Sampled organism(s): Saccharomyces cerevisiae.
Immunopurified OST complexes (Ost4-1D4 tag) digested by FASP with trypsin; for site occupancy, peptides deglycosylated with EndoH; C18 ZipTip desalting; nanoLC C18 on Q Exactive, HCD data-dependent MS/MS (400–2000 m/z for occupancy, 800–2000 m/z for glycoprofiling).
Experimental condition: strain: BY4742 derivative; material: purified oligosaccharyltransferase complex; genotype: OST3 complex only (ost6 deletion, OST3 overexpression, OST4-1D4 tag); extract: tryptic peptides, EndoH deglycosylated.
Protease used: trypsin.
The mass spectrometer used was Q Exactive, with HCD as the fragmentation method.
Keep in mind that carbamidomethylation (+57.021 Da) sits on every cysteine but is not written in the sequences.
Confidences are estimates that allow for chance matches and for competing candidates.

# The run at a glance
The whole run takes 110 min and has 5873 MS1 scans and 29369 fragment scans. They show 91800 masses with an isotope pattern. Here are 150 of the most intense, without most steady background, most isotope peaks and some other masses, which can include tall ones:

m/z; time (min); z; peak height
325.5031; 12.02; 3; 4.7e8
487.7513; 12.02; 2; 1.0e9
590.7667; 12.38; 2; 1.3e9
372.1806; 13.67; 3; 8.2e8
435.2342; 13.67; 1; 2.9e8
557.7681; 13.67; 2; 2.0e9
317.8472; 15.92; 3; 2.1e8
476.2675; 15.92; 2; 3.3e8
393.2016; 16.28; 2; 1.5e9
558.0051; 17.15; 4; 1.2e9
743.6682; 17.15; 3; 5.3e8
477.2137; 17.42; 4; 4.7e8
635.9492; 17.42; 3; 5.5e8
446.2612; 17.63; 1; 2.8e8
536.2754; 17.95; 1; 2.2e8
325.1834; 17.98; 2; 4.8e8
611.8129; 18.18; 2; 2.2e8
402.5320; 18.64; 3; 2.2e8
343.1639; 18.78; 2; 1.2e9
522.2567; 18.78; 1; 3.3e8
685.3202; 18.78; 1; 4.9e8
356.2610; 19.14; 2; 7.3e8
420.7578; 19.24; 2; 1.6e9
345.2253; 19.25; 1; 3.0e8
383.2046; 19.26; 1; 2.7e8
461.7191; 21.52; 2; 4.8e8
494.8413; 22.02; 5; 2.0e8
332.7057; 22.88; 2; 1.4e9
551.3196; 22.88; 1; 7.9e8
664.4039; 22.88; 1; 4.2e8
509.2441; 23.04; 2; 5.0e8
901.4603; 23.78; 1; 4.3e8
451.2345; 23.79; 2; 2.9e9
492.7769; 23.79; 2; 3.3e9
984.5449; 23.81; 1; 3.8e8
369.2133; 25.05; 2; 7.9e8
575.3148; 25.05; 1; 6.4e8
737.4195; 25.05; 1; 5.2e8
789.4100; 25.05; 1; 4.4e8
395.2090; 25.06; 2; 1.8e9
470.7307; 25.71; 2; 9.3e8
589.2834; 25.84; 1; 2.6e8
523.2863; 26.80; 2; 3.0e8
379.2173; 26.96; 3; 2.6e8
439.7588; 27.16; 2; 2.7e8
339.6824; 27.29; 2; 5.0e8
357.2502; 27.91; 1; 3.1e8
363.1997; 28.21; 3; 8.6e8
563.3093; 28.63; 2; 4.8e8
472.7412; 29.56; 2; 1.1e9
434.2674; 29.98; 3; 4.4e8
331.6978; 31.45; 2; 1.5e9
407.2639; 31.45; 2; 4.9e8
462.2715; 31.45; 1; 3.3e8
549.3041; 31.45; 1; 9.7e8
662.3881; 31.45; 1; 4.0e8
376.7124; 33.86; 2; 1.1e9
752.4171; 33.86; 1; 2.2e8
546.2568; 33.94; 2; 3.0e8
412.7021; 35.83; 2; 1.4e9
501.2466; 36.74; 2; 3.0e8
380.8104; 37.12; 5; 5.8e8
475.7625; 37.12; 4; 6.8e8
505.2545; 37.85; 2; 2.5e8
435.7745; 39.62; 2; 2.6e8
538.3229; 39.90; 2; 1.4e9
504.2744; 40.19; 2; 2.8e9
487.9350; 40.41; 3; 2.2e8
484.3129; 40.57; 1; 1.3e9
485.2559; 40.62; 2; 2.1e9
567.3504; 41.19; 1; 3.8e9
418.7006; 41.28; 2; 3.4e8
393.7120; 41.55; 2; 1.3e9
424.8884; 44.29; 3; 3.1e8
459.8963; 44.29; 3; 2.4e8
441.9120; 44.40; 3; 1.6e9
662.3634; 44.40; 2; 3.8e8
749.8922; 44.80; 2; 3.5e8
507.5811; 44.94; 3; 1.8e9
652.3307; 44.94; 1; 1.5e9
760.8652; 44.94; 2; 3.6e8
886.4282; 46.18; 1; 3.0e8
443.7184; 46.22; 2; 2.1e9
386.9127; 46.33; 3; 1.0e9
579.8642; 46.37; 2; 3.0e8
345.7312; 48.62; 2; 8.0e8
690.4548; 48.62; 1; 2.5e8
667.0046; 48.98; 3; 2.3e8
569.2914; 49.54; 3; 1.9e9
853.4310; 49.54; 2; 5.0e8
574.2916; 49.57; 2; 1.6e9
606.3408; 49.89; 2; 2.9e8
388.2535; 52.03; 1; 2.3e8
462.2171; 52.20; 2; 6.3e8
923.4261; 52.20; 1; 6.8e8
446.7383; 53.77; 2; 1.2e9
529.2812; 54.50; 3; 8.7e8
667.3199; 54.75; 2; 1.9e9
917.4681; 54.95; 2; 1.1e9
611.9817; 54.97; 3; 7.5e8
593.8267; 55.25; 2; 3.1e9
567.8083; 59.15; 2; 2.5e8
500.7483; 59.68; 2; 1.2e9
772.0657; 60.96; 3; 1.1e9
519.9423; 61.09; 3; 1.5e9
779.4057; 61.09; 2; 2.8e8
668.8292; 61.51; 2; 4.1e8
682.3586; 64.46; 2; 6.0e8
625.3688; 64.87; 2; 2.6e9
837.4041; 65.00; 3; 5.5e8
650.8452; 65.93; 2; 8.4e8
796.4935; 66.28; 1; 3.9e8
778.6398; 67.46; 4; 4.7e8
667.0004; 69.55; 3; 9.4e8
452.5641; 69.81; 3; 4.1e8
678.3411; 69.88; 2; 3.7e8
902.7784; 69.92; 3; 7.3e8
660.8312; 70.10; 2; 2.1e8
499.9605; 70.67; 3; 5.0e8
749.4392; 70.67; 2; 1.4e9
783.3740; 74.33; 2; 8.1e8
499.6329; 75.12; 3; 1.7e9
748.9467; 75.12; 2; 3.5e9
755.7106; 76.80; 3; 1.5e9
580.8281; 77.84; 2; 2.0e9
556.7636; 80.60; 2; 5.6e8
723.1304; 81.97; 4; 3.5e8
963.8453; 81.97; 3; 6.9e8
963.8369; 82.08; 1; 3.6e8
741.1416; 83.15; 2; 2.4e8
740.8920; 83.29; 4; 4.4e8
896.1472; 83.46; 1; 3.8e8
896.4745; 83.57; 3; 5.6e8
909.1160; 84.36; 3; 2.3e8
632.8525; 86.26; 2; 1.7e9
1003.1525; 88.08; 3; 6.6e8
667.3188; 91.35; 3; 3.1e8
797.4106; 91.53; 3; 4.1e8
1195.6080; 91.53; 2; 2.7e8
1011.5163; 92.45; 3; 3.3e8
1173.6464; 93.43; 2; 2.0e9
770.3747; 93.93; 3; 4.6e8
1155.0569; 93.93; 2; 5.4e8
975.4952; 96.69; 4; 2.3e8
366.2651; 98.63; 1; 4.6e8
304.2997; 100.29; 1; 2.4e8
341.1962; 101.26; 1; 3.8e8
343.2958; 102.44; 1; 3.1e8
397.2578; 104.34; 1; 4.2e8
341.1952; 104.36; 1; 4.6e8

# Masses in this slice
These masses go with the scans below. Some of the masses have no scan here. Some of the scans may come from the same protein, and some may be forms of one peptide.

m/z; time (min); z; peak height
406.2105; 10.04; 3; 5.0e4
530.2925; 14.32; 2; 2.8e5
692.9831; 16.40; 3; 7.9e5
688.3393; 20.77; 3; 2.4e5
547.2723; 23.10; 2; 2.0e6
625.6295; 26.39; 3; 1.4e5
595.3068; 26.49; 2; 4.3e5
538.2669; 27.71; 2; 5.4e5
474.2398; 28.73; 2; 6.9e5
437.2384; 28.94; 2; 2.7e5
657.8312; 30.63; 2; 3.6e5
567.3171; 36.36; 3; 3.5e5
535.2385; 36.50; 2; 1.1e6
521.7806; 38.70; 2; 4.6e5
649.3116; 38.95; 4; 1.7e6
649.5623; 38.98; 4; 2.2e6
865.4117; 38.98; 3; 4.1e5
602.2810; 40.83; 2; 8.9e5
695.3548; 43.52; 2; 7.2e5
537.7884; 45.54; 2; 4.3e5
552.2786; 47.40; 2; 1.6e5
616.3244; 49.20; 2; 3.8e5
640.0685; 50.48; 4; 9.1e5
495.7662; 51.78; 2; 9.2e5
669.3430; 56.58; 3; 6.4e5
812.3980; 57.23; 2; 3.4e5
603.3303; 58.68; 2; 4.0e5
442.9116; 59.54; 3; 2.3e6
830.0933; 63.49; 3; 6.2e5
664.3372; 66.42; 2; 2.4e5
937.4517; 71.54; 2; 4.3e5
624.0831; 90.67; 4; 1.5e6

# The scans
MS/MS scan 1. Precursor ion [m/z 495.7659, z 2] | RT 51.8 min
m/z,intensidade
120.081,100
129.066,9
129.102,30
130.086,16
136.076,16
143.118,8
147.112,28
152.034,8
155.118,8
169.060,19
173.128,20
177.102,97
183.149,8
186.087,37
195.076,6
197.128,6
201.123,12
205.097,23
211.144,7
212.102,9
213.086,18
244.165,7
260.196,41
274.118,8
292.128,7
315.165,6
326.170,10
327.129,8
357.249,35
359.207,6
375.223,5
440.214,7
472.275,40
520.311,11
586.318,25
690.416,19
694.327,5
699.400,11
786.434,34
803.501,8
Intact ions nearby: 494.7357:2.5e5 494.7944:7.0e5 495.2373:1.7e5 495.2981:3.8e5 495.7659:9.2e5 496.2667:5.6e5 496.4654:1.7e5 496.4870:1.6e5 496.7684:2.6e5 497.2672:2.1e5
What each peak is: 147.112 = y1; 260.196 = y2; 375.223 = y3; 472.275 = y4; 586.318 = y5; 699.400 = y6; 786.434 = y7; 205.097 = b2; 292.128 = b3; 129.102 = y1-H2O; 130.086 = y1-NH3; 274.118 = b3-H2O; 177.102 = a2; 173.128 = SI-CO internal; 201.123 = SI internal; 212.102 = NP internal; 213.086 = PD internal; 315.165 = SIN internal; 326.170 = PDI internal; 327.129 = NPD internal; 440.214 = INPD internal; 120.081 = Imm-F
Best hit: GFSINPDIK
Probability correct: 0.99
Protein: Fork head protein homolog 2 (FKH2, P41813)
Further peaks fit a co-eluting peptide: GQIGIYPIK (2+, m/z 494.79): 186.087 = b2; 357.249 = y3; 520.311 = y4; 690.416 = y6; 803.501 = y7

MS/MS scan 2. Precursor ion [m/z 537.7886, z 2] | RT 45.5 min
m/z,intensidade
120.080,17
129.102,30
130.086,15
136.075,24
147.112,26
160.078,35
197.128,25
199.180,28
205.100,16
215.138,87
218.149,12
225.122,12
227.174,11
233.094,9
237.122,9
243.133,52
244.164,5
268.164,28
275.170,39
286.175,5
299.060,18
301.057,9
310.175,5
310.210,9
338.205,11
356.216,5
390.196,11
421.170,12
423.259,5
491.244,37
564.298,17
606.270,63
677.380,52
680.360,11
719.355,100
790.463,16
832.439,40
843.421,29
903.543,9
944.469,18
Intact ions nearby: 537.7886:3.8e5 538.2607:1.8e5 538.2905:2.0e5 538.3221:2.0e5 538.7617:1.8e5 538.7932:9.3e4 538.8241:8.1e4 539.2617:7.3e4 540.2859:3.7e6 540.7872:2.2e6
What each peak is: 147.112 = y1; 218.149 = y2; 275.170 = y3; 390.196 = y4; 491.244 = y5; 606.270 = y6; 719.355 = y7; 832.439 = y8; 243.133 = b2; 356.216 = b3; 129.102 = y1-H2O; 130.086 = y1-NH3; 237.122 = y5-H2O++; 225.122 = b2-H2O; 338.205 = b3-H2O; 215.138 = a2; 199.180 = LI-CO internal; 227.174 = LI internal
Best hit: ELILDTDGAK
Probability correct: 0.99
Protein: Fork head protein homolog 2 (FKH2, P41813)
Further peaks fit a co-eluting peptide: MTYEQLYK (2+, m/z 538.26): 233.094 = b2; 310.175 = y2; 423.259 = y3; 680.360 = y5; 843.421 = y6; 944.469 = y7

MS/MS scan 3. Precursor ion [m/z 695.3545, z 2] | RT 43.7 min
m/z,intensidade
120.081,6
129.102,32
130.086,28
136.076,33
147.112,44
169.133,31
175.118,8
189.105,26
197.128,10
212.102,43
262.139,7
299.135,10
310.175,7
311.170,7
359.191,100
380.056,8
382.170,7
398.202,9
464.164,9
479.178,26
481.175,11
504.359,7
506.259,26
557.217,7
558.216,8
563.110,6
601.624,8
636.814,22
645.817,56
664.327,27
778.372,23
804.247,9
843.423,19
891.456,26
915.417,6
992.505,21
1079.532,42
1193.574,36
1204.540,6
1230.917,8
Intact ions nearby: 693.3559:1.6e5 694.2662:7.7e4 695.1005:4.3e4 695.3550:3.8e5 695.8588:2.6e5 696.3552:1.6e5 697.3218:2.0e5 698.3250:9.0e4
What each peak is: 147.112 = y1; 262.139 = y2; 359.191 = y3; 506.259 = y4; 664.327 = y6; 778.372 = y7; 891.456 = y8; 992.505 = y9; 1079.532 = y10; 1193.574 = y11; 645.817 = y12++; 197.128 = b2; 311.170 = b3; 398.202 = b4; 129.102 = y1-H2O; 130.086 = y1-NH3; 636.814 = y12-H2O++; 169.133 = a2; 212.102 = PN internal; 299.135 = PNS internal; 120.081 = Imm-F
Best hit: VPNSTLNGTFPDK
Probability correct: 0.99
Protein: Bud site selection protein 9 (BUD9, P53226)

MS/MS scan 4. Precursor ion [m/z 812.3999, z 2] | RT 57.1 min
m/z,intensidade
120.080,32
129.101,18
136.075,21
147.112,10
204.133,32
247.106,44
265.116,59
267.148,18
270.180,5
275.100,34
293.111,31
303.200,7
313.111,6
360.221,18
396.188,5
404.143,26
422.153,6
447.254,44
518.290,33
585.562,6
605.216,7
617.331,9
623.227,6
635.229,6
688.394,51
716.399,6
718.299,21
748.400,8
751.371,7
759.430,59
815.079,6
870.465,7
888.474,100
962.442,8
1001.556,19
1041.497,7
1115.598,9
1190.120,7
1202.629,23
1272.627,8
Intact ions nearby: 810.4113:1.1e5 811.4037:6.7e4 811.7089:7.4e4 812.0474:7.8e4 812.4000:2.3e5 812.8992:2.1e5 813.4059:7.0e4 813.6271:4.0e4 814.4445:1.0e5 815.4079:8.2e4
What each peak is: 147.112 = y1; 204.133 = y2; 303.200 = y3; 360.221 = y4; 447.254 = y5; 518.290 = y6; 688.394 = y8; 759.430 = y9; 888.474 = y10; 1001.556 = y11; 1115.598 = y12; 1202.629 = y13; 293.111 = b2; 422.153 = b3; 623.227 = b5; 129.101 = y1-H2O; 870.465 = y10-H2O; 275.100 = b2-H2O; 404.143 = b3-H2O; 605.216 = b5-H2O; 718.299 = b6-H2O; 265.116 = a2; 136.075 = Imm-Y
Best hit: EYESNIEAGLASGVGK
Probability correct: 0.99
Protein: Bud site selection protein 9 (BUD9, P53226)

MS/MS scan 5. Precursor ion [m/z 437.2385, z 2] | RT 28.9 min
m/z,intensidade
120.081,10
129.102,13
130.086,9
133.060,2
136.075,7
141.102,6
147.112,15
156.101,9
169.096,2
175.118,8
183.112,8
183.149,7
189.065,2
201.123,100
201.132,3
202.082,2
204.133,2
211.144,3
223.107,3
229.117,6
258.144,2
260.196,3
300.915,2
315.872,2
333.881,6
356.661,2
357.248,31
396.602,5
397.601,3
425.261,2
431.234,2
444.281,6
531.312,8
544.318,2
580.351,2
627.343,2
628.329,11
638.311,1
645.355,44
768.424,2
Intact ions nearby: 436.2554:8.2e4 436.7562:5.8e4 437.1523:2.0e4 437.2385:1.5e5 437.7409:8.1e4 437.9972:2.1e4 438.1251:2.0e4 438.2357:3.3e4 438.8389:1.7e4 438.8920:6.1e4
What each peak is: 147.112 = y1; 260.196 = y2; 357.248 = y3; 444.281 = y4; 531.312 = y5; 645.355 = y6; 229.117 = b2; 129.102 = y1-H2O; 130.086 = y1-NH3; 627.343 = y6-H2O; 628.329 = y6-NH3; 201.123 = a2; 183.149 = PL-CO internal; 202.082 = NS internal; 211.144 = PL internal
Best hit: DINSSPLK
Probability correct: 0.99
Protein: Fork head protein homolog 2 (FKH2, P41813)

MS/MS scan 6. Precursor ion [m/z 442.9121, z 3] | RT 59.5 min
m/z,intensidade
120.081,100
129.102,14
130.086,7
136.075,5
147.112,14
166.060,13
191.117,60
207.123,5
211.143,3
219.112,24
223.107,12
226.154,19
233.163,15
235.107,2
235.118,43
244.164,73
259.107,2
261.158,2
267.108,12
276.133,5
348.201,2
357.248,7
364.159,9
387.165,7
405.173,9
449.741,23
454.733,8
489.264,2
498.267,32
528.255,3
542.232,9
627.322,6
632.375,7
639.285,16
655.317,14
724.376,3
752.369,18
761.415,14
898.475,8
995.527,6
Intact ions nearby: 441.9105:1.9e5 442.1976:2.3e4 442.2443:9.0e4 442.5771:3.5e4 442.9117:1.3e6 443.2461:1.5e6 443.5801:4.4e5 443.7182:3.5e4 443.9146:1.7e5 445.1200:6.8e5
What each peak is: 147.112 = y1; 244.164 = y2; 357.248 = y3; 632.375 = y5; 761.415 = y6; 898.475 = y7; 449.741 = y7++; 995.527 = y8; 498.267 = y8++; 219.112 = b2; 129.102 = y1-H2O; 130.086 = y1-NH3; 226.154 = y2-H2O; 489.264 = y8-H2O++; 191.117 = a2; 207.123 = PH-CO internal; 211.143 = IP internal; 233.163 = FI-CO internal; 235.118 = PH internal; 261.158 = FI internal; 267.108 = HE internal; 276.133 = FQ internal; 348.201 = IPH internal; 364.159 = PHE internal; 387.165 = EFQ-H2O internal; 405.173 = EFQ internal; 542.232 = HEFQ internal; 639.285 = PHEFQ internal; 752.369 = PHEFQI internal; 120.081 = Imm-F
Best hit: AFIPHEFQIPK
Probability correct: 0.99
Protein: Bud site selection protein 9 (BUD9, P53226)

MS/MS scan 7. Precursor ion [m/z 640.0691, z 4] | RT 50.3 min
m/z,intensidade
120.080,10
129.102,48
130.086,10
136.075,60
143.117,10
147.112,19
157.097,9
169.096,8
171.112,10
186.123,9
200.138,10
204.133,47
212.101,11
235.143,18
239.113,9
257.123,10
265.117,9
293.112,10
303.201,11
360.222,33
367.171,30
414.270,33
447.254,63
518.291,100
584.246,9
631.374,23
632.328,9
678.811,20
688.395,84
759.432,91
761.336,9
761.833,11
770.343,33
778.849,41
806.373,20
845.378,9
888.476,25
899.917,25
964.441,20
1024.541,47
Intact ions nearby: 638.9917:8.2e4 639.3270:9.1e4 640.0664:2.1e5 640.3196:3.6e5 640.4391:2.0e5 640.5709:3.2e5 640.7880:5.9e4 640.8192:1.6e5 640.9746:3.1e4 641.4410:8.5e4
Compared with scan 4, this peptide measures about 933.46 Da heavier. The peaks in common include scan 4's y2, y3, y4, y5, y6, y8, y9 and y10.
What each peak is: 147.112 = y1; 204.133 = y2; 303.201 = y3; 360.222 = y4; 447.254 = y5; 518.291 = y6; 631.374 = y7; 688.395 = y8; 759.432 = y9; 888.476 = y10; 806.373 = b7; 778.849 = b13++; 899.917 = b15++; 129.102 = y1-H2O; 130.086 = y1-NH3; 186.123 = y2-H2O; 770.343 = b13-NH3++; 157.097 = a2; 143.117 = GL-CO internal; 171.112 = GL internal; 212.101 = PN internal; 265.117 = EY-CO internal; 293.112 = EY internal; 136.075 = Imm-Y
Best hit: SPNQLHEKEYESNIEAGLASGVGK
Probability correct: 0.99
Protein: Bud site selection protein 9 (BUD9, P53226)

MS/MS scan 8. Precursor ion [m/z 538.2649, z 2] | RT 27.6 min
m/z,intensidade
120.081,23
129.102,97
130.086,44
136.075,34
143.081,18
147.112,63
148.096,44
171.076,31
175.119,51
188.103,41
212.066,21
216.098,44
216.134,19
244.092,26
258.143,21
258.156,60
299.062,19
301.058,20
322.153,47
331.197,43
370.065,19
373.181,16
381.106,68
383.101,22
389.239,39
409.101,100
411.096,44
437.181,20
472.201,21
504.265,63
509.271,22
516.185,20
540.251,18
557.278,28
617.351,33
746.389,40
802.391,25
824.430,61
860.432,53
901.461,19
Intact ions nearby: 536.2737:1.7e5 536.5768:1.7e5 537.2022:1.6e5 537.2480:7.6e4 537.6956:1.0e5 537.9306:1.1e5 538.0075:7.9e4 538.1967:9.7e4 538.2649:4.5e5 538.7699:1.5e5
What each peak is: 147.112 = y1; 389.239 = y3; 504.265 = y4; 617.351 = y5; 746.389 = y6; 860.432 = y7; 216.098 = b2; 129.102 = y1-H2O; 130.086 = y1-NH3; 258.143 = y2-H2O; 188.103 = a2; 472.201 = NEID internal
Best hit: NTNEIDLEK
Probability correct: 0.99
Protein: Bud site selection protein 9 (BUD9, P53226)

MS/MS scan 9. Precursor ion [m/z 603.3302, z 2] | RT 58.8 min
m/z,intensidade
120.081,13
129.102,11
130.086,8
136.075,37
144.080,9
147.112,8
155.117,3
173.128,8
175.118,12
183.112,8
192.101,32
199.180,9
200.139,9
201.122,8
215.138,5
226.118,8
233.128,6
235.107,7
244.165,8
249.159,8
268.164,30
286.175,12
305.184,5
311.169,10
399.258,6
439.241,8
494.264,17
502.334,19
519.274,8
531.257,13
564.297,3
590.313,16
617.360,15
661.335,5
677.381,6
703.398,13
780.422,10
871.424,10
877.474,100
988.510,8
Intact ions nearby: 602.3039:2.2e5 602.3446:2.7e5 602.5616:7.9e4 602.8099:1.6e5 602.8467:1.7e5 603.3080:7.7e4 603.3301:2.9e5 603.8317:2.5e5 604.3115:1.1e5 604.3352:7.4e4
What each peak is: 175.118 = y1; 502.334 = y4; 617.360 = y5; 780.422 = y6; 877.474 = y7; 439.241 = y7++; 201.122 = b2; 988.510 = y8-NH3; 494.264 = y8-H2O++; 183.112 = b2-H2O; 311.169 = b3-H2O; 173.128 = a2; 215.138 = TL internal; 226.118 = QP internal; 136.075 = Imm-Y
Best hit: LSQPYDTLLR
Probability correct: 0.99
Protein: Fork head protein homolog 2 (FKH2, P41813)

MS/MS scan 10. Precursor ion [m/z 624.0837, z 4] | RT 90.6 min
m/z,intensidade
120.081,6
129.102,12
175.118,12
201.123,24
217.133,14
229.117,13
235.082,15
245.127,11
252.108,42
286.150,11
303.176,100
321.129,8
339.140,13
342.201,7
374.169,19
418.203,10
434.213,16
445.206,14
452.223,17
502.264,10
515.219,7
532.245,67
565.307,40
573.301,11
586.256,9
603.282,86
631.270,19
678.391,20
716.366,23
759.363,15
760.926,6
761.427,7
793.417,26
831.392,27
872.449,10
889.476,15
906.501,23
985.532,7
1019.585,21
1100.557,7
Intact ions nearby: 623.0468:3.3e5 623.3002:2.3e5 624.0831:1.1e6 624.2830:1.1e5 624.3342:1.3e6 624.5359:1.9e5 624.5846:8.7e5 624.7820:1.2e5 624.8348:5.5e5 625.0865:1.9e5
What each peak is: 175.118 = y1; 303.176 = y2; 418.203 = y3; 532.245 = y4; 603.282 = y5; 716.366 = y6; 831.392 = y7; 252.108 = b2; 339.140 = b3; 452.223 = b4; 565.307 = b5; 678.391 = b6; 793.417 = b7; 906.501 = b8; 1019.585 = b9; 760.926 = b13++; 889.476 = b16++; 286.150 = y2-NH3; 515.219 = y4-NH3; 586.256 = y5-NH3; 235.082 = b2-NH3; 321.129 = b3-H2O; 434.213 = b4-H2O; 201.123 = SL internal; 217.133 = PF-CO internal; 229.117 = ID internal; 245.127 = PF internal; 342.201 = LID internal; 374.169 = PFE internal; 445.206 = PFEA internal; 502.264 = KPFE internal; 631.270 = PFEAAD internal; 120.081 = Imm-F; 761.427 = b13++ isotope
Best hit: NHSLLIDILKPFEAADLANDQR
Probability correct: 0.99
Protein: Bud site selection protein 9 (BUD9, P53226)

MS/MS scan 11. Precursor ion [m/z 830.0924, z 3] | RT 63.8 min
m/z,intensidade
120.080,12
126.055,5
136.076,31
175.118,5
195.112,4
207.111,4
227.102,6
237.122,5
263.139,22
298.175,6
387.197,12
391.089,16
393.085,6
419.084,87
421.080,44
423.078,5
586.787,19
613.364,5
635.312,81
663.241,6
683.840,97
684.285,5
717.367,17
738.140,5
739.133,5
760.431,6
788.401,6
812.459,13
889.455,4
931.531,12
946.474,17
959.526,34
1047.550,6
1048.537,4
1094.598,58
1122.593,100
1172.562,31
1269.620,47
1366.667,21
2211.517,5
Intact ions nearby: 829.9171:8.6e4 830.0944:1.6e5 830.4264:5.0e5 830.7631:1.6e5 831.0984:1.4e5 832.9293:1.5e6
What each peak is: 175.118 = y1; 717.367 = y6; 788.401 = y7; 889.455 = y8; 946.474 = y9; 1172.562 = y11; 586.787 = y11++; 1269.620 = y12; 635.312 = y12++; 1366.667 = y13; 683.840 = y13++; 812.459 = b8; 959.526 = b9; 1122.593 = b10; 931.531 = a9; 1094.598 = a10; 195.112 = PP internal; 227.102 = PE internal; 120.080 = Imm-F; 136.076 = Imm-Y
Best hit: LGTRPSSLFYPPPEGTAPYQGPR
Probability correct: 0.90
Protein: Bud site selection protein 9 (BUD9, P53226)

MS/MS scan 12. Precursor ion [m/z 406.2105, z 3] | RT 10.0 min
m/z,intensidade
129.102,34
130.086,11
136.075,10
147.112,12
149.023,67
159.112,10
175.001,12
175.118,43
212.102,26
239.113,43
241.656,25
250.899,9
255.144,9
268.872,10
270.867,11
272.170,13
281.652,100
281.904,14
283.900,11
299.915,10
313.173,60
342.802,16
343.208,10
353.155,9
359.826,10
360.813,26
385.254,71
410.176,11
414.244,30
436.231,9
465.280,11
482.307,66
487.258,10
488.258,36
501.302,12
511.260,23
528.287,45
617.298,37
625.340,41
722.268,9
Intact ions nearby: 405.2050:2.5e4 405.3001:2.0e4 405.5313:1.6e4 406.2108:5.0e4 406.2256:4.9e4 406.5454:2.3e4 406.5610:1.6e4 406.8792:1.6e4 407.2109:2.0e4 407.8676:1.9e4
What each peak is: 175.118 = y1; 385.254 = y3; 482.307 = y4; 241.656 = y4++; 239.113 = b2; 353.155 = b3; 410.176 = b4; 465.280 = y4-NH3
Best hit: THNGPNNPPIR
Probability correct: 0.99
Protein: Fork head protein homolog 2 (FKH2, P41813)

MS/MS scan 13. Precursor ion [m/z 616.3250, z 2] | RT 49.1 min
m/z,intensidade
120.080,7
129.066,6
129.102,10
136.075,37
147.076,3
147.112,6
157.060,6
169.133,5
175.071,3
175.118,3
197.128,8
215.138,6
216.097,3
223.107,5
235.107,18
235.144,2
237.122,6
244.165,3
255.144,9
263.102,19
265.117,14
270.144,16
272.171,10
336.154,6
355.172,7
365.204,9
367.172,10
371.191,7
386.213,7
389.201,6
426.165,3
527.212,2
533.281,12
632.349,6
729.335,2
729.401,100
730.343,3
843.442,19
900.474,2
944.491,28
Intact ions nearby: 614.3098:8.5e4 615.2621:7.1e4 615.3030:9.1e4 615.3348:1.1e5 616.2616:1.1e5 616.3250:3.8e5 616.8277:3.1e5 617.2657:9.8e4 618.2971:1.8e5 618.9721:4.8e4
What each peak is: 175.118 = y1; 272.171 = y2; 386.213 = y3; 533.281 = y4; 632.349 = y5; 729.401 = y6; 365.204 = y6++; 843.442 = y7; 944.491 = y8; 175.071 = b2; 389.201 = b4; 255.144 = y2-NH3; 157.060 = b2-H2O; 270.144 = b3-H2O; 371.191 = b4-H2O; 147.076 = a2; 169.133 = PV-CO internal; 197.128 = PV internal; 215.138 = IT internal; 216.097 = TN internal; 120.080 = Imm-F
Best hit: SSITNPVFNPR
Probability correct: 0.99
Protein: Target of rapamycin complex 2 subunit AVO2 (AVO2, Q04749)

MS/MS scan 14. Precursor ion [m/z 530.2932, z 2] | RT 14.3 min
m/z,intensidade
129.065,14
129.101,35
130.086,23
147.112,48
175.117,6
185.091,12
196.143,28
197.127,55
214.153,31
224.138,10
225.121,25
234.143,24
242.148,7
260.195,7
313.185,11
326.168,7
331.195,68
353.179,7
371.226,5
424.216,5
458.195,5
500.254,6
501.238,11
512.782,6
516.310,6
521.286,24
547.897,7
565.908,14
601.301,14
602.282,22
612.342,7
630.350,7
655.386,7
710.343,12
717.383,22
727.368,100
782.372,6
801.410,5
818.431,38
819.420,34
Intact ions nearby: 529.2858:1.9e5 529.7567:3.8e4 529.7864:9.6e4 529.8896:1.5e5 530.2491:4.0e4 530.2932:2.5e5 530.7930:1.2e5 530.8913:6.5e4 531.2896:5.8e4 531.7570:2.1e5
What each peak is: 147.112 = y1; 260.195 = y2; 516.310 = y4; 630.350 = y5; 717.383 = y6; 818.431 = y7; 242.148 = b2; 129.101 = y1-H2O; 130.086 = y1-NH3; 371.226 = y3-NH3; 801.410 = y7-NH3; 224.138 = b2-H2O; 225.121 = b2-NH3; 326.168 = b3-NH3; 782.372 = b7-H2O; 214.153 = a2; 521.286 = p-H2O++; 458.195 = SNQQ internal
Best hit: QLTSNQQIK
Probability correct: 0.99
Protein: Fork head protein homolog 2 (FKH2, P41813)

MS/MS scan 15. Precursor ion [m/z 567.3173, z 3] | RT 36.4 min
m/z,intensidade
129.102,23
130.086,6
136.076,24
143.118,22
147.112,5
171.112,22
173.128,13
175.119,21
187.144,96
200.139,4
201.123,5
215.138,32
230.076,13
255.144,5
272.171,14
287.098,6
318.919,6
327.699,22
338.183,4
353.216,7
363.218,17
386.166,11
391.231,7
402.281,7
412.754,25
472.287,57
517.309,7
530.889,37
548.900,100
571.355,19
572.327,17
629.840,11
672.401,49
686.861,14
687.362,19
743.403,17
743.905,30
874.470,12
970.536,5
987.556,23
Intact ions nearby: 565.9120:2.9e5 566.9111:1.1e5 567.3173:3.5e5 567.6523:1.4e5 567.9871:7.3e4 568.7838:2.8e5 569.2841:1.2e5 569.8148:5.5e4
What each peak is: 175.119 = y1; 402.281 = y3; 517.309 = y4; 874.470 = y7; 987.556 = y8; 572.327 = y10++; 629.840 = y11++; 686.861 = y12++; 743.403 = y13++; 215.138 = b2; 970.536 = y8-NH3; 187.144 = a2; 287.098 = NDG internal; 386.166 = NDGV internal; 687.362 = y12++ isotope
Best hit: TLINDGVLNKDDVKR
Probability correct: 0.99
Protein: Transcriptional activator/repressor MOT3 (MOT3, P54785)

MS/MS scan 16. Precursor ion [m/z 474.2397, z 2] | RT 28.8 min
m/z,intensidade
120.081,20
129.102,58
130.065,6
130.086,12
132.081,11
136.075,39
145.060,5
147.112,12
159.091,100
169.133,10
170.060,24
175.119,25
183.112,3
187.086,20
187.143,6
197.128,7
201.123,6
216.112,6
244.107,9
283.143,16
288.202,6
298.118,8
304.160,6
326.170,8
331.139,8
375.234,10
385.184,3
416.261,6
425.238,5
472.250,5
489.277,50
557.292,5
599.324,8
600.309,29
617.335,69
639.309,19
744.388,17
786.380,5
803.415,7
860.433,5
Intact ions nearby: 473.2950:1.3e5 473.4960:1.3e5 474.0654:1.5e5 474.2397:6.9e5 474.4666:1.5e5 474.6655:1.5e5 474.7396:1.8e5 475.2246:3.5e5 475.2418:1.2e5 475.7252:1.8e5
What each peak is: 175.119 = y1; 288.202 = y2; 375.234 = y3; 489.277 = y4; 617.335 = y5; 803.415 = y6; 860.433 = y7; 145.060 = b2; 331.139 = b3; 472.250 = y4-NH3; 599.324 = y5-H2O; 600.309 = y5-NH3; 786.380 = y6-NH3; 183.112 = SI-H2O internal; 201.123 = SI internal; 216.112 = GW-CO internal; 244.107 = GW internal; 159.091 = Imm-W
Best hit: SGWQNSIR
Probability correct: 0.99
Protein: Fork head protein homolog 2 (FKH2, P41813)

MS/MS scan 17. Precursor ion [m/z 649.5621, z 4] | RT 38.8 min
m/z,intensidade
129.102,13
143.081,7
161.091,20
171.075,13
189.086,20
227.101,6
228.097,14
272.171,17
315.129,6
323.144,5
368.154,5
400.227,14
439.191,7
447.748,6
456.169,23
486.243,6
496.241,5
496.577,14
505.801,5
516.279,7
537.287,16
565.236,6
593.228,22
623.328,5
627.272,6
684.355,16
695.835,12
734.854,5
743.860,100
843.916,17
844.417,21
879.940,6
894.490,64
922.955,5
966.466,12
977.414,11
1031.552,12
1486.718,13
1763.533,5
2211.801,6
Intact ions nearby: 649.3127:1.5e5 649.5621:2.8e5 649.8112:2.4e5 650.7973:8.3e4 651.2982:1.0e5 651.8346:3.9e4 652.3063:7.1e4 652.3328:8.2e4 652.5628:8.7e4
What each peak is: 272.171 = y2; 400.227 = y3; 537.287 = y4; 684.355 = y5; 894.490 = y7; 447.748 = y7++; 1031.552 = y8; 516.279 = y8++; 1486.718 = y12; 743.860 = y12++; 496.241 = y12+++; 843.916 = y14++; 922.955 = y16++; 966.466 = y17++; 189.086 = b2; 734.854 = y12-H2O++; 171.075 = b2-H2O; 315.129 = b4-H2O; 977.414 = b12-H2O; 161.091 = a2; 227.101 = PE internal; 456.169 = PEND internal; 593.228 = PENDH internal; 623.328 = PIFHQ internal; 496.577 = y12+++ isotope; 844.417 = y14++ isotope
Best hit: STSGSATASSASLPENDHPIFHQPR isolated at M+1
Probability correct: 0.90
Protein: Bud site selection protein 9 (BUD9, P53226)

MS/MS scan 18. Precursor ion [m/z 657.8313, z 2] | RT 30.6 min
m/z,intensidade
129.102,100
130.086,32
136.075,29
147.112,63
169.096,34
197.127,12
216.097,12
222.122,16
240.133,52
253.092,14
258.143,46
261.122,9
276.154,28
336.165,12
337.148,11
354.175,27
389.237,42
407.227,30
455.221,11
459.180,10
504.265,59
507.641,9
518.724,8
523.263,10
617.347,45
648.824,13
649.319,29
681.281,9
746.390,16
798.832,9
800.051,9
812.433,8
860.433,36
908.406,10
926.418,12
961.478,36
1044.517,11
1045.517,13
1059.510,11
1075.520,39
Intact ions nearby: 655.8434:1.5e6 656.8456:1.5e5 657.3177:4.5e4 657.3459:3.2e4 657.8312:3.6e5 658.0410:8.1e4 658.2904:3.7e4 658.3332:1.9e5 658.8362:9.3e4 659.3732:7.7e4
Against scan 8, the neutral mass is about 239.13 Da heavier. Recurring here: scan 8's y1, y3, y4, y5, y6 and y7. Moved by the same mass: scan 8's b2 to 455.221 (b4 here).
What each peak is: 147.112 = y1; 276.154 = y2; 389.237 = y3; 504.265 = y4; 617.347 = y5; 746.390 = y6; 860.433 = y7; 961.478 = y8; 1075.520 = y9; 240.133 = b2; 354.175 = b3; 455.221 = b4; 926.418 = b8; 129.102 = y1-H2O; 130.086 = y1-NH3; 258.143 = y2-H2O; 222.122 = b2-H2O; 336.165 = b3-H2O; 337.148 = b3-NH3; 681.281 = b6-NH3; 908.406 = b8-H2O; 648.824 = p-H2O++; 649.319 = p-NH3++; 216.097 = NT internal; 459.180 = NTNE internal
Best hit: (pyro)-QKNTNEIDLEK
Probability correct: 0.99
Protein: Bud site selection protein 9 (BUD9, P53226)

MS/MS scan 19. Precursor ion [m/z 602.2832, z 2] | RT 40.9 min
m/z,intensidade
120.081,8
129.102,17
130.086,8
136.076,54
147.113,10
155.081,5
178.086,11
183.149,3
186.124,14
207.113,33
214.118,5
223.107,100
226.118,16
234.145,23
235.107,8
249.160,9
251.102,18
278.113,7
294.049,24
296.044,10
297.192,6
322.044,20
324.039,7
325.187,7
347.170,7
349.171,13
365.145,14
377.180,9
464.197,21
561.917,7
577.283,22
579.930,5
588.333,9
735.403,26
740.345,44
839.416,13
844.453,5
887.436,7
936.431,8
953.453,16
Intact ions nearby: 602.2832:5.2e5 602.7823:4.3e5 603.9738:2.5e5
What each peak is: 147.113 = y1; 234.145 = y2; 349.171 = y3; 464.197 = y4; 577.283 = y5; 740.345 = y6; 839.416 = y7; 953.453 = y8; 251.102 = b2; 365.145 = b3; 129.102 = y1-H2O; 130.086 = y1-NH3; 936.431 = y8-NH3; 223.107 = a2; 186.124 = NV-CO internal; 214.118 = NV internal; 278.113 = YN internal; 377.180 = YNV internal; 136.076 = Imm-Y
Best hit: SYNVYIDDSK
Probability correct: 0.99
Protein: Bud site selection protein 9 (BUD9, P53226)

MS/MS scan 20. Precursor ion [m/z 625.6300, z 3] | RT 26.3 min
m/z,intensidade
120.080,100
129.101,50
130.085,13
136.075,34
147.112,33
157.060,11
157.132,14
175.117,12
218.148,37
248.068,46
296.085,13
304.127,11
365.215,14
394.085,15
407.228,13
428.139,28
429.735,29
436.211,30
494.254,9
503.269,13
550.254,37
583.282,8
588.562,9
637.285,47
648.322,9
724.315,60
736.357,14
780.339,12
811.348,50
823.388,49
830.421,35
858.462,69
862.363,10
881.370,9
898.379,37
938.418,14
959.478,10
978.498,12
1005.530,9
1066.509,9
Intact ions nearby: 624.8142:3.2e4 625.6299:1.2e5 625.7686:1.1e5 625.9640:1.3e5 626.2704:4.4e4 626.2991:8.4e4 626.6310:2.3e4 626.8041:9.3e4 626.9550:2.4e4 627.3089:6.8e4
What each peak is: 175.117 = y1; 436.211 = y4; 550.254 = y5; 637.285 = y6; 724.315 = y7; 811.348 = y8; 898.379 = y9; 830.421 = b8; 959.478 = b9-H2O; 120.080 = Imm-F
Best hit: KPTLSTDSFSSSSNSSSR
Probability correct: 0.90
Protein: Target of rapamycin complex 2 subunit AVO2 (AVO2, Q04749)

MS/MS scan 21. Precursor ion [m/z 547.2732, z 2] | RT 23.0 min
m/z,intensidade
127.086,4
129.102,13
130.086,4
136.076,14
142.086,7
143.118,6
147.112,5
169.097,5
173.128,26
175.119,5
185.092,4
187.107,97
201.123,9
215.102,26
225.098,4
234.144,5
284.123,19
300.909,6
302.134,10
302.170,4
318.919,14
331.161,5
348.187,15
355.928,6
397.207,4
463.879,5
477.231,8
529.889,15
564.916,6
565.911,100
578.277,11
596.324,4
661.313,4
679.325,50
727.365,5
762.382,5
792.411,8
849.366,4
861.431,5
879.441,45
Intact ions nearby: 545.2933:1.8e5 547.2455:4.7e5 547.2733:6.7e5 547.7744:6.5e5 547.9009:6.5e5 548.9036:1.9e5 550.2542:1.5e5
What each peak is: 147.112 = y1; 234.144 = y2; 348.187 = y3; 477.231 = y4; 578.277 = y5; 679.325 = y6; 792.411 = y7; 879.441 = y8; 215.102 = b2; 302.134 = b3; 129.102 = y1-H2O; 130.086 = y1-NH3; 331.161 = y3-NH3; 661.313 = y6-H2O; 861.431 = y8-H2O; 284.123 = b3-H2O; 397.207 = b4-H2O; 187.107 = a2; 173.128 = SI-CO internal; 201.123 = SI internal; 302.170 = SIT internal
Best hit: DVSITTENSK
Probability correct: 0.99
Protein: Bud site selection protein 9 (BUD9, P53226)

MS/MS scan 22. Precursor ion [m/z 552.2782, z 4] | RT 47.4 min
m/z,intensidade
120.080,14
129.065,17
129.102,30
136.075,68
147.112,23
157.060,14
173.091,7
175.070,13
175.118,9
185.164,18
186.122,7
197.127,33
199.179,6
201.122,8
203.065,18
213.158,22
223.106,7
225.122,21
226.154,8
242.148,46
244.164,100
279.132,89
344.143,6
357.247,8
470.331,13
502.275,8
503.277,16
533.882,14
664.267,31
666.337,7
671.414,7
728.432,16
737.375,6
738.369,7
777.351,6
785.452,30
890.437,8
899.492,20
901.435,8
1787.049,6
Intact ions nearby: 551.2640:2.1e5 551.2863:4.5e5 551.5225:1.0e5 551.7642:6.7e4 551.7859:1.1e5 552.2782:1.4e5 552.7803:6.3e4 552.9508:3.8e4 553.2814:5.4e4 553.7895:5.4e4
What each peak is: none
Best hit: unidentified

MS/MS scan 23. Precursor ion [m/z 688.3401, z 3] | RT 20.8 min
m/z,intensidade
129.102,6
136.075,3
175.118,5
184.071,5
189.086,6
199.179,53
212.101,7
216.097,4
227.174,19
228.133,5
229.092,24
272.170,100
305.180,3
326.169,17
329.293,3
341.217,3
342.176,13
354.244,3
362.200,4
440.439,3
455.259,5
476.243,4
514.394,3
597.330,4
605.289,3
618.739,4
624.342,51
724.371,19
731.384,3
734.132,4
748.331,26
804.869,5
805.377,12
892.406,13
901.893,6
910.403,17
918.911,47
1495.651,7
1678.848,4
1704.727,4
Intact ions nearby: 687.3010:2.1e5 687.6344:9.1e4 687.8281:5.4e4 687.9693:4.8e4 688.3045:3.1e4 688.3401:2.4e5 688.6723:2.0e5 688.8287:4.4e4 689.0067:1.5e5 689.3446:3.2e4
What each peak is: 305.180 = y3; 362.200 = y4; 476.243 = y5; 805.377 = y8; 892.406 = y9; 1495.651 = y15; 748.331 = y15++; 804.869 = y16++; 918.911 = y18++; 227.174 = b2; 341.217 = b3; 455.259 = b4; 129.102 = y1-H2O; 910.403 = y18-NH3++; 199.179 = a2; 189.086 = ST internal; 216.097 = TN internal; 228.133 = IN internal; 229.092 = NN internal; 342.176 = INN internal
Best hit: IINNISDSADKSTNNNGGTK
Probability correct: 0.90
Protein: Fork head protein homolog 2 (FKH2, P41813)

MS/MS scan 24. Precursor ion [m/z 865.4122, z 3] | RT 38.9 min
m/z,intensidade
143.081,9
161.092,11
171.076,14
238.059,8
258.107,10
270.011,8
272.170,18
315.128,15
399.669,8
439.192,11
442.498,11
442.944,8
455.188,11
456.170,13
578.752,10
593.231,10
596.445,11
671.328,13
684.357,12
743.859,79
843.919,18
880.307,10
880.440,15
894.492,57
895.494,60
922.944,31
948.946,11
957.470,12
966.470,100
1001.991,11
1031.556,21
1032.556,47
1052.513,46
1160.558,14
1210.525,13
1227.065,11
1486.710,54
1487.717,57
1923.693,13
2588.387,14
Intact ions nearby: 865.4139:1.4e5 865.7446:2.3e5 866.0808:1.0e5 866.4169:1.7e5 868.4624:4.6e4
What each peak is: 272.170 = y2; 684.357 = y5; 894.492 = y7; 1031.556 = y8; 1486.710 = y12; 743.859 = y12++; 843.919 = y14++; 922.944 = y16++; 966.470 = y17++; 1001.991 = y18++; 1052.513 = y19++; 957.470 = y17-H2O++; 171.076 = b2-H2O; 258.107 = b3-H2O; 315.128 = b4-H2O; 161.092 = a2; 456.170 = PEND internal; 593.231 = PENDH internal; 895.494 = y7 isotope; 1487.717 = y12 isotope
Best hit: STSGSATASSASLPENDHPIFHQPR
Probability correct: 0.90
Protein: Bud site selection protein 9 (BUD9, P53226)

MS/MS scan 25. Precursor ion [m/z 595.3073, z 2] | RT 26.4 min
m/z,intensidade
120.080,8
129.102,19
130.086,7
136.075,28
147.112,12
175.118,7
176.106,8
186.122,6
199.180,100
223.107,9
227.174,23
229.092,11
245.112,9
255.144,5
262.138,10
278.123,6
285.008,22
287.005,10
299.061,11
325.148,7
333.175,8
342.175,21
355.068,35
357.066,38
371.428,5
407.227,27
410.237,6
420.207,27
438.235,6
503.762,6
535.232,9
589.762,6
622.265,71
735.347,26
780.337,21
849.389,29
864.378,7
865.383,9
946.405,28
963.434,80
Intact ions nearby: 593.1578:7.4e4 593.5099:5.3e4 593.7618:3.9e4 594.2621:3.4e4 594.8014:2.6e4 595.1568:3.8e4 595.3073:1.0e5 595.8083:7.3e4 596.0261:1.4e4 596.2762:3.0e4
What each peak is: 147.112 = y1; 262.138 = y2; 333.175 = y3; 420.207 = y4; 535.232 = y5; 622.265 = y6; 735.347 = y7; 849.389 = y8; 963.434 = y9; 227.174 = b2; 129.102 = y1-H2O; 130.086 = y1-NH3; 245.112 = y2-NH3; 946.405 = y9-NH3; 438.235 = b4-NH3; 199.180 = a2; 229.092 = NN internal; 342.175 = INN internal
Best hit: IINNISDSADK
Probability correct: 0.99
Protein: Fork head protein homolog 2 (FKH2, P41813)

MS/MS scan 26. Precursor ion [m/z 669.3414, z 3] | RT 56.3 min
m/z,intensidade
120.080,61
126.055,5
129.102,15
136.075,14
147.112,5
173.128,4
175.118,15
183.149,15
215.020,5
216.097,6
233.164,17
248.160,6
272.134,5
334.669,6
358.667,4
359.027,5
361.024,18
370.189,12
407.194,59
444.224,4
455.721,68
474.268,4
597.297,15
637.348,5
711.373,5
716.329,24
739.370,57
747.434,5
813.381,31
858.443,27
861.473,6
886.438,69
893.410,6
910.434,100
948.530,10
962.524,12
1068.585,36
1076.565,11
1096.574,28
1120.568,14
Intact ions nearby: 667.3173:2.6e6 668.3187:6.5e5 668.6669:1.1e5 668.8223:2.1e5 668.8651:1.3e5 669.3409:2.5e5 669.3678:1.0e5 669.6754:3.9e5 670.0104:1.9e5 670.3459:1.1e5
What each peak is: 175.118 = y1; 716.329 = y6; 358.667 = y6++; 813.381 = y7; 407.194 = y7++; 910.434 = y8; 455.721 = y8++; 1120.568 = y10; 272.134 = b2; 597.297 = b5; 334.669 = b6++; 739.370 = b7; 370.189 = b7++; 886.438 = b8; 1096.574 = b10; 893.410 = y8-NH3; 711.373 = a7; 858.443 = a8; 1068.585 = a10; 120.080 = Imm-F
Best hit: RDPEVAAFPLPPPNSNER
Probability correct: 0.99
Protein: Bud site selection protein 9 (BUD9, P53226)

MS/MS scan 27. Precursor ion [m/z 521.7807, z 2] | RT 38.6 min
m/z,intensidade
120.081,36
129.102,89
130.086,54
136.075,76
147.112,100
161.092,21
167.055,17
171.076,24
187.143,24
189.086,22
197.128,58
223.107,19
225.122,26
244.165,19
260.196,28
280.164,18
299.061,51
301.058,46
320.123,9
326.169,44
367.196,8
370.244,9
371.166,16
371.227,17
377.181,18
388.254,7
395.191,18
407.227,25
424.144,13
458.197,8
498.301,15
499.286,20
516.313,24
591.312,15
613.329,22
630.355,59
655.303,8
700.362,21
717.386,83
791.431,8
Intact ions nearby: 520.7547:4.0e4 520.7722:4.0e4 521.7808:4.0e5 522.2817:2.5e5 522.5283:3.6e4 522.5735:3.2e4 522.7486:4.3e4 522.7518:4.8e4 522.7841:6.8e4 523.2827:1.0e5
Compared with scan 14, the neutral mass is about 17.02 Da lighter. The peaks in common include that scan's y1, y2, y4, y5 and y6. Shifted by that mass: that scan's b2 to 225.122.
What each peak is: 147.112 = y1; 260.196 = y2; 388.254 = y3; 516.313 = y4; 630.355 = y5; 717.386 = y6; 225.122 = b2; 326.169 = b3; 655.303 = b6; 129.102 = y1-H2O; 130.086 = y1-NH3; 370.244 = y3-H2O; 371.227 = y3-NH3; 498.301 = y4-H2O; 499.286 = y4-NH3; 613.329 = y5-NH3; 700.362 = y6-NH3; 395.191 = b4-H2O; 197.128 = a2; 161.092 = TS-CO internal; 171.076 = TS-H2O internal; 189.086 = TS internal; 371.166 = NQQ internal; 458.197 = SNQQ internal
Best hit: (pyro)-QLTSNQQIK
Probability correct: 0.99
Protein: Fork head protein homolog 2 (FKH2, P41813)

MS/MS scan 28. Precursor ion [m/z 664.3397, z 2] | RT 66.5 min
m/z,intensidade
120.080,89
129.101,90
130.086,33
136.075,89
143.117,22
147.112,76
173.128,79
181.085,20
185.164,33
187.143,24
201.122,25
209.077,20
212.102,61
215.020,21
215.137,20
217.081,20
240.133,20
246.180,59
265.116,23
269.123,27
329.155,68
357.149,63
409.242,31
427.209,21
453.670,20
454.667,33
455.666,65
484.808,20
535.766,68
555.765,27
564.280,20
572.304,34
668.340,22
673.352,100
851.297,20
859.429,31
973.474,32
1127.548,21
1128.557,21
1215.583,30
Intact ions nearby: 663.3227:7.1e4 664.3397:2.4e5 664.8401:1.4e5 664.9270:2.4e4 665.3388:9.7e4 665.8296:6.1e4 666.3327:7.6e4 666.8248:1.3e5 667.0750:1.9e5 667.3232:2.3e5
What each peak is: 147.112 = y1; 246.180 = y2; 409.242 = y3; 572.304 = y4; 673.352 = y5; 859.429 = y6; 973.474 = y7; 535.766 = y8++; 1127.548 = y9; 564.280 = y9++; 201.122 = b2; 129.101 = y1-H2O; 130.086 = y1-NH3; 555.765 = y9-NH3++; 240.133 = b3-H2O; 173.128 = a2; 212.102 = PN internal; 265.116 = TY internal; 269.123 = GPN internal; 136.075 = Imm-Y; 1128.557 = y9 isotope
Best hit: LSGPNWTYYVK
Probability correct: 0.99
Protein: Fork head protein homolog 2 (FKH2, P41813)

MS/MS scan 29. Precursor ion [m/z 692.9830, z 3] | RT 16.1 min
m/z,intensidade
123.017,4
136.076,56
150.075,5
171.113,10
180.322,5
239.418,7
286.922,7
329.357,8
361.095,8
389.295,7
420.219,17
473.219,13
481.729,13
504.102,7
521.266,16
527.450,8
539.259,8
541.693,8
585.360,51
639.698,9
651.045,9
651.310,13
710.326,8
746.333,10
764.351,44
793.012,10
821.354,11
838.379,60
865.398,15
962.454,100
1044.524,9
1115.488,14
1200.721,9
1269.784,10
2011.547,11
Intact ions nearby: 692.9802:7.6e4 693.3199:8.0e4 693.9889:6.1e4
What each peak is: 420.219 = y4; 521.266 = y5; 764.351 = y7; 865.398 = y8; 962.454 = y9; 481.729 = y9++; 539.259 = b5; 710.326 = b7; 838.379 = b8; 1115.488 = b10; 746.333 = y7-H2O; 473.219 = y9-NH3++; 821.354 = b8-NH3; 136.076 = Imm-Y
Best hit: NTVHSNGQYNPTNETSGTR
Probability correct: 0.90
Protein: Bud site selection protein 9 (BUD9, P53226)

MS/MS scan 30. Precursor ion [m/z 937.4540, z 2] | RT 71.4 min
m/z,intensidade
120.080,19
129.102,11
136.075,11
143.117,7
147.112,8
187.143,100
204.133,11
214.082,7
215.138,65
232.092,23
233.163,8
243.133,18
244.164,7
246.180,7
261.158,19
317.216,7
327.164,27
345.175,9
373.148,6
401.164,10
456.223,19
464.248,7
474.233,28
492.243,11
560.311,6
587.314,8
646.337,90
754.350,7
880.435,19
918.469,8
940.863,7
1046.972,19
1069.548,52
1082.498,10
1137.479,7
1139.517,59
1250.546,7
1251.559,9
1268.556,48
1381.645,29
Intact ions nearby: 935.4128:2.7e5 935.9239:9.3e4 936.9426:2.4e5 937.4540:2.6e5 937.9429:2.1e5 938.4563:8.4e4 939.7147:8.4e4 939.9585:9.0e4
What each peak is: 147.112 = y1; 246.180 = y2; 646.337 = y6; 880.435 = y8; 1082.498 = y10; 1139.517 = y11; 1268.556 = y12; 1381.645 = y13; 232.092 = b3; 345.175 = b4; 492.243 = b5; 129.102 = y1-H2O; 1250.546 = y12-H2O; 214.082 = b3-H2O; 327.164 = b4-H2O; 474.233 = b5-H2O; 587.314 = b6-H2O; 464.248 = a5; 215.138 = IE-CO internal; 233.163 = LF-CO internal; 243.133 = IE internal; 261.158 = LF internal; 401.164 = PSSE internal; 120.080 = Imm-F; 1251.559 = y12-H2O isotope
Best hit: SGSLFIEGSDSFPSSEVK isolated at M+1
Probability correct: 0.90
Protein: Bud site selection protein 9 (BUD9, P53226)

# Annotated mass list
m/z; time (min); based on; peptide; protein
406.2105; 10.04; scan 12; THNGPNNPPIR; FKH2
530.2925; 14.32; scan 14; QLTSNQQIK; FKH2
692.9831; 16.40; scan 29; NTVHSNGQYNPTNETSGTR; BUD9
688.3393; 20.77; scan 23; IINNISDSADKSTNNNGGTK; FKH2
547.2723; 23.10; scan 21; DVSITTENSK; BUD9
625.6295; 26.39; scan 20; KPTLSTDSFSSSSNSSSR; AVO2
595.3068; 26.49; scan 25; IINNISDSADK; FKH2
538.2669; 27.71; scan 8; NTNEIDLEK; BUD9
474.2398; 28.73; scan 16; SGWQNSIR; FKH2
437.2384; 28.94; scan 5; DINSSPLK; FKH2
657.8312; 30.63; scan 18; (pyro)-QKNTNEIDLEK; BUD9
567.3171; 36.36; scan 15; TLINDGVLNKDDVKR; MOT3
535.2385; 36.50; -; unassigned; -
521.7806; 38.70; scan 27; (pyro)-QLTSNQQIK; FKH2
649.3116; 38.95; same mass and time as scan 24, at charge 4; STSGSATASSASLPENDHPIFHQPR; BUD9
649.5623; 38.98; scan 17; STSGSATASSASLPENDHPIFHQPR isolated at M+1; BUD9
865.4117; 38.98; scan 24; STSGSATASSASLPENDHPIFHQPR; BUD9
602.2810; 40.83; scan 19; SYNVYIDDSK; BUD9
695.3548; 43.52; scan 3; VPNSTLNGTFPDK; BUD9
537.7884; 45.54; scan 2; ELILDTDGAK; FKH2
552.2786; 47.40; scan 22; unassigned; -
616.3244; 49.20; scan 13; SSITNPVFNPR; AVO2
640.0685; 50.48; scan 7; SPNQLHEKEYESNIEAGLASGVGK; BUD9
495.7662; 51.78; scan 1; GFSINPDIK; FKH2
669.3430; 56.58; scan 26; RDPEVAAFPLPPPNSNER; BUD9
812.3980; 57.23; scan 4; EYESNIEAGLASGVGK; BUD9
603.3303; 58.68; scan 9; LSQPYDTLLR; FKH2
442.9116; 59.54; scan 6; AFIPHEFQIPK; BUD9
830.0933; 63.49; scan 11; LGTRPSSLFYPPPEGTAPYQGPR; BUD9
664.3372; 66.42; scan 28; LSGPNWTYYVK; FKH2
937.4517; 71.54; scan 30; SGSLFIEGSDSFPSSEVK isolated at M+1; BUD9
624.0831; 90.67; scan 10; NHSLLIDILKPFEAADLANDQR; BUD9

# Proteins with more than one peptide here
- Scans 1, 2, 5, 9, 12, 14, 16, 23, 25, 27 and 28: 10 peptides of Fork head protein homolog 2 (FKH2, P41813). These scans cover residues 69-79, 152-162, 227-235, 382-389, 606-625, 673-682, 797-805, 829-836 and 847-856 of its 862 residues.
- Scans 3, 4, 6, 7, 8, 10, 11, 17, 18, 19, 21, 24, 26, 29 and 30: 14 peptides of Bud site selection protein 9 (BUD9, P53226). These scans cover residues 7-41, 46-73, 119-136, 193-215, 257-280, 299-320, 328-346, 352-362 and 379-402 of its 547 residues.
- Scans 13 and 20: 2 peptides of Target of rapamycin complex 2 subunit AVO2 (AVO2, Q04749). These scans cover residues 272-300 of its 426 residues.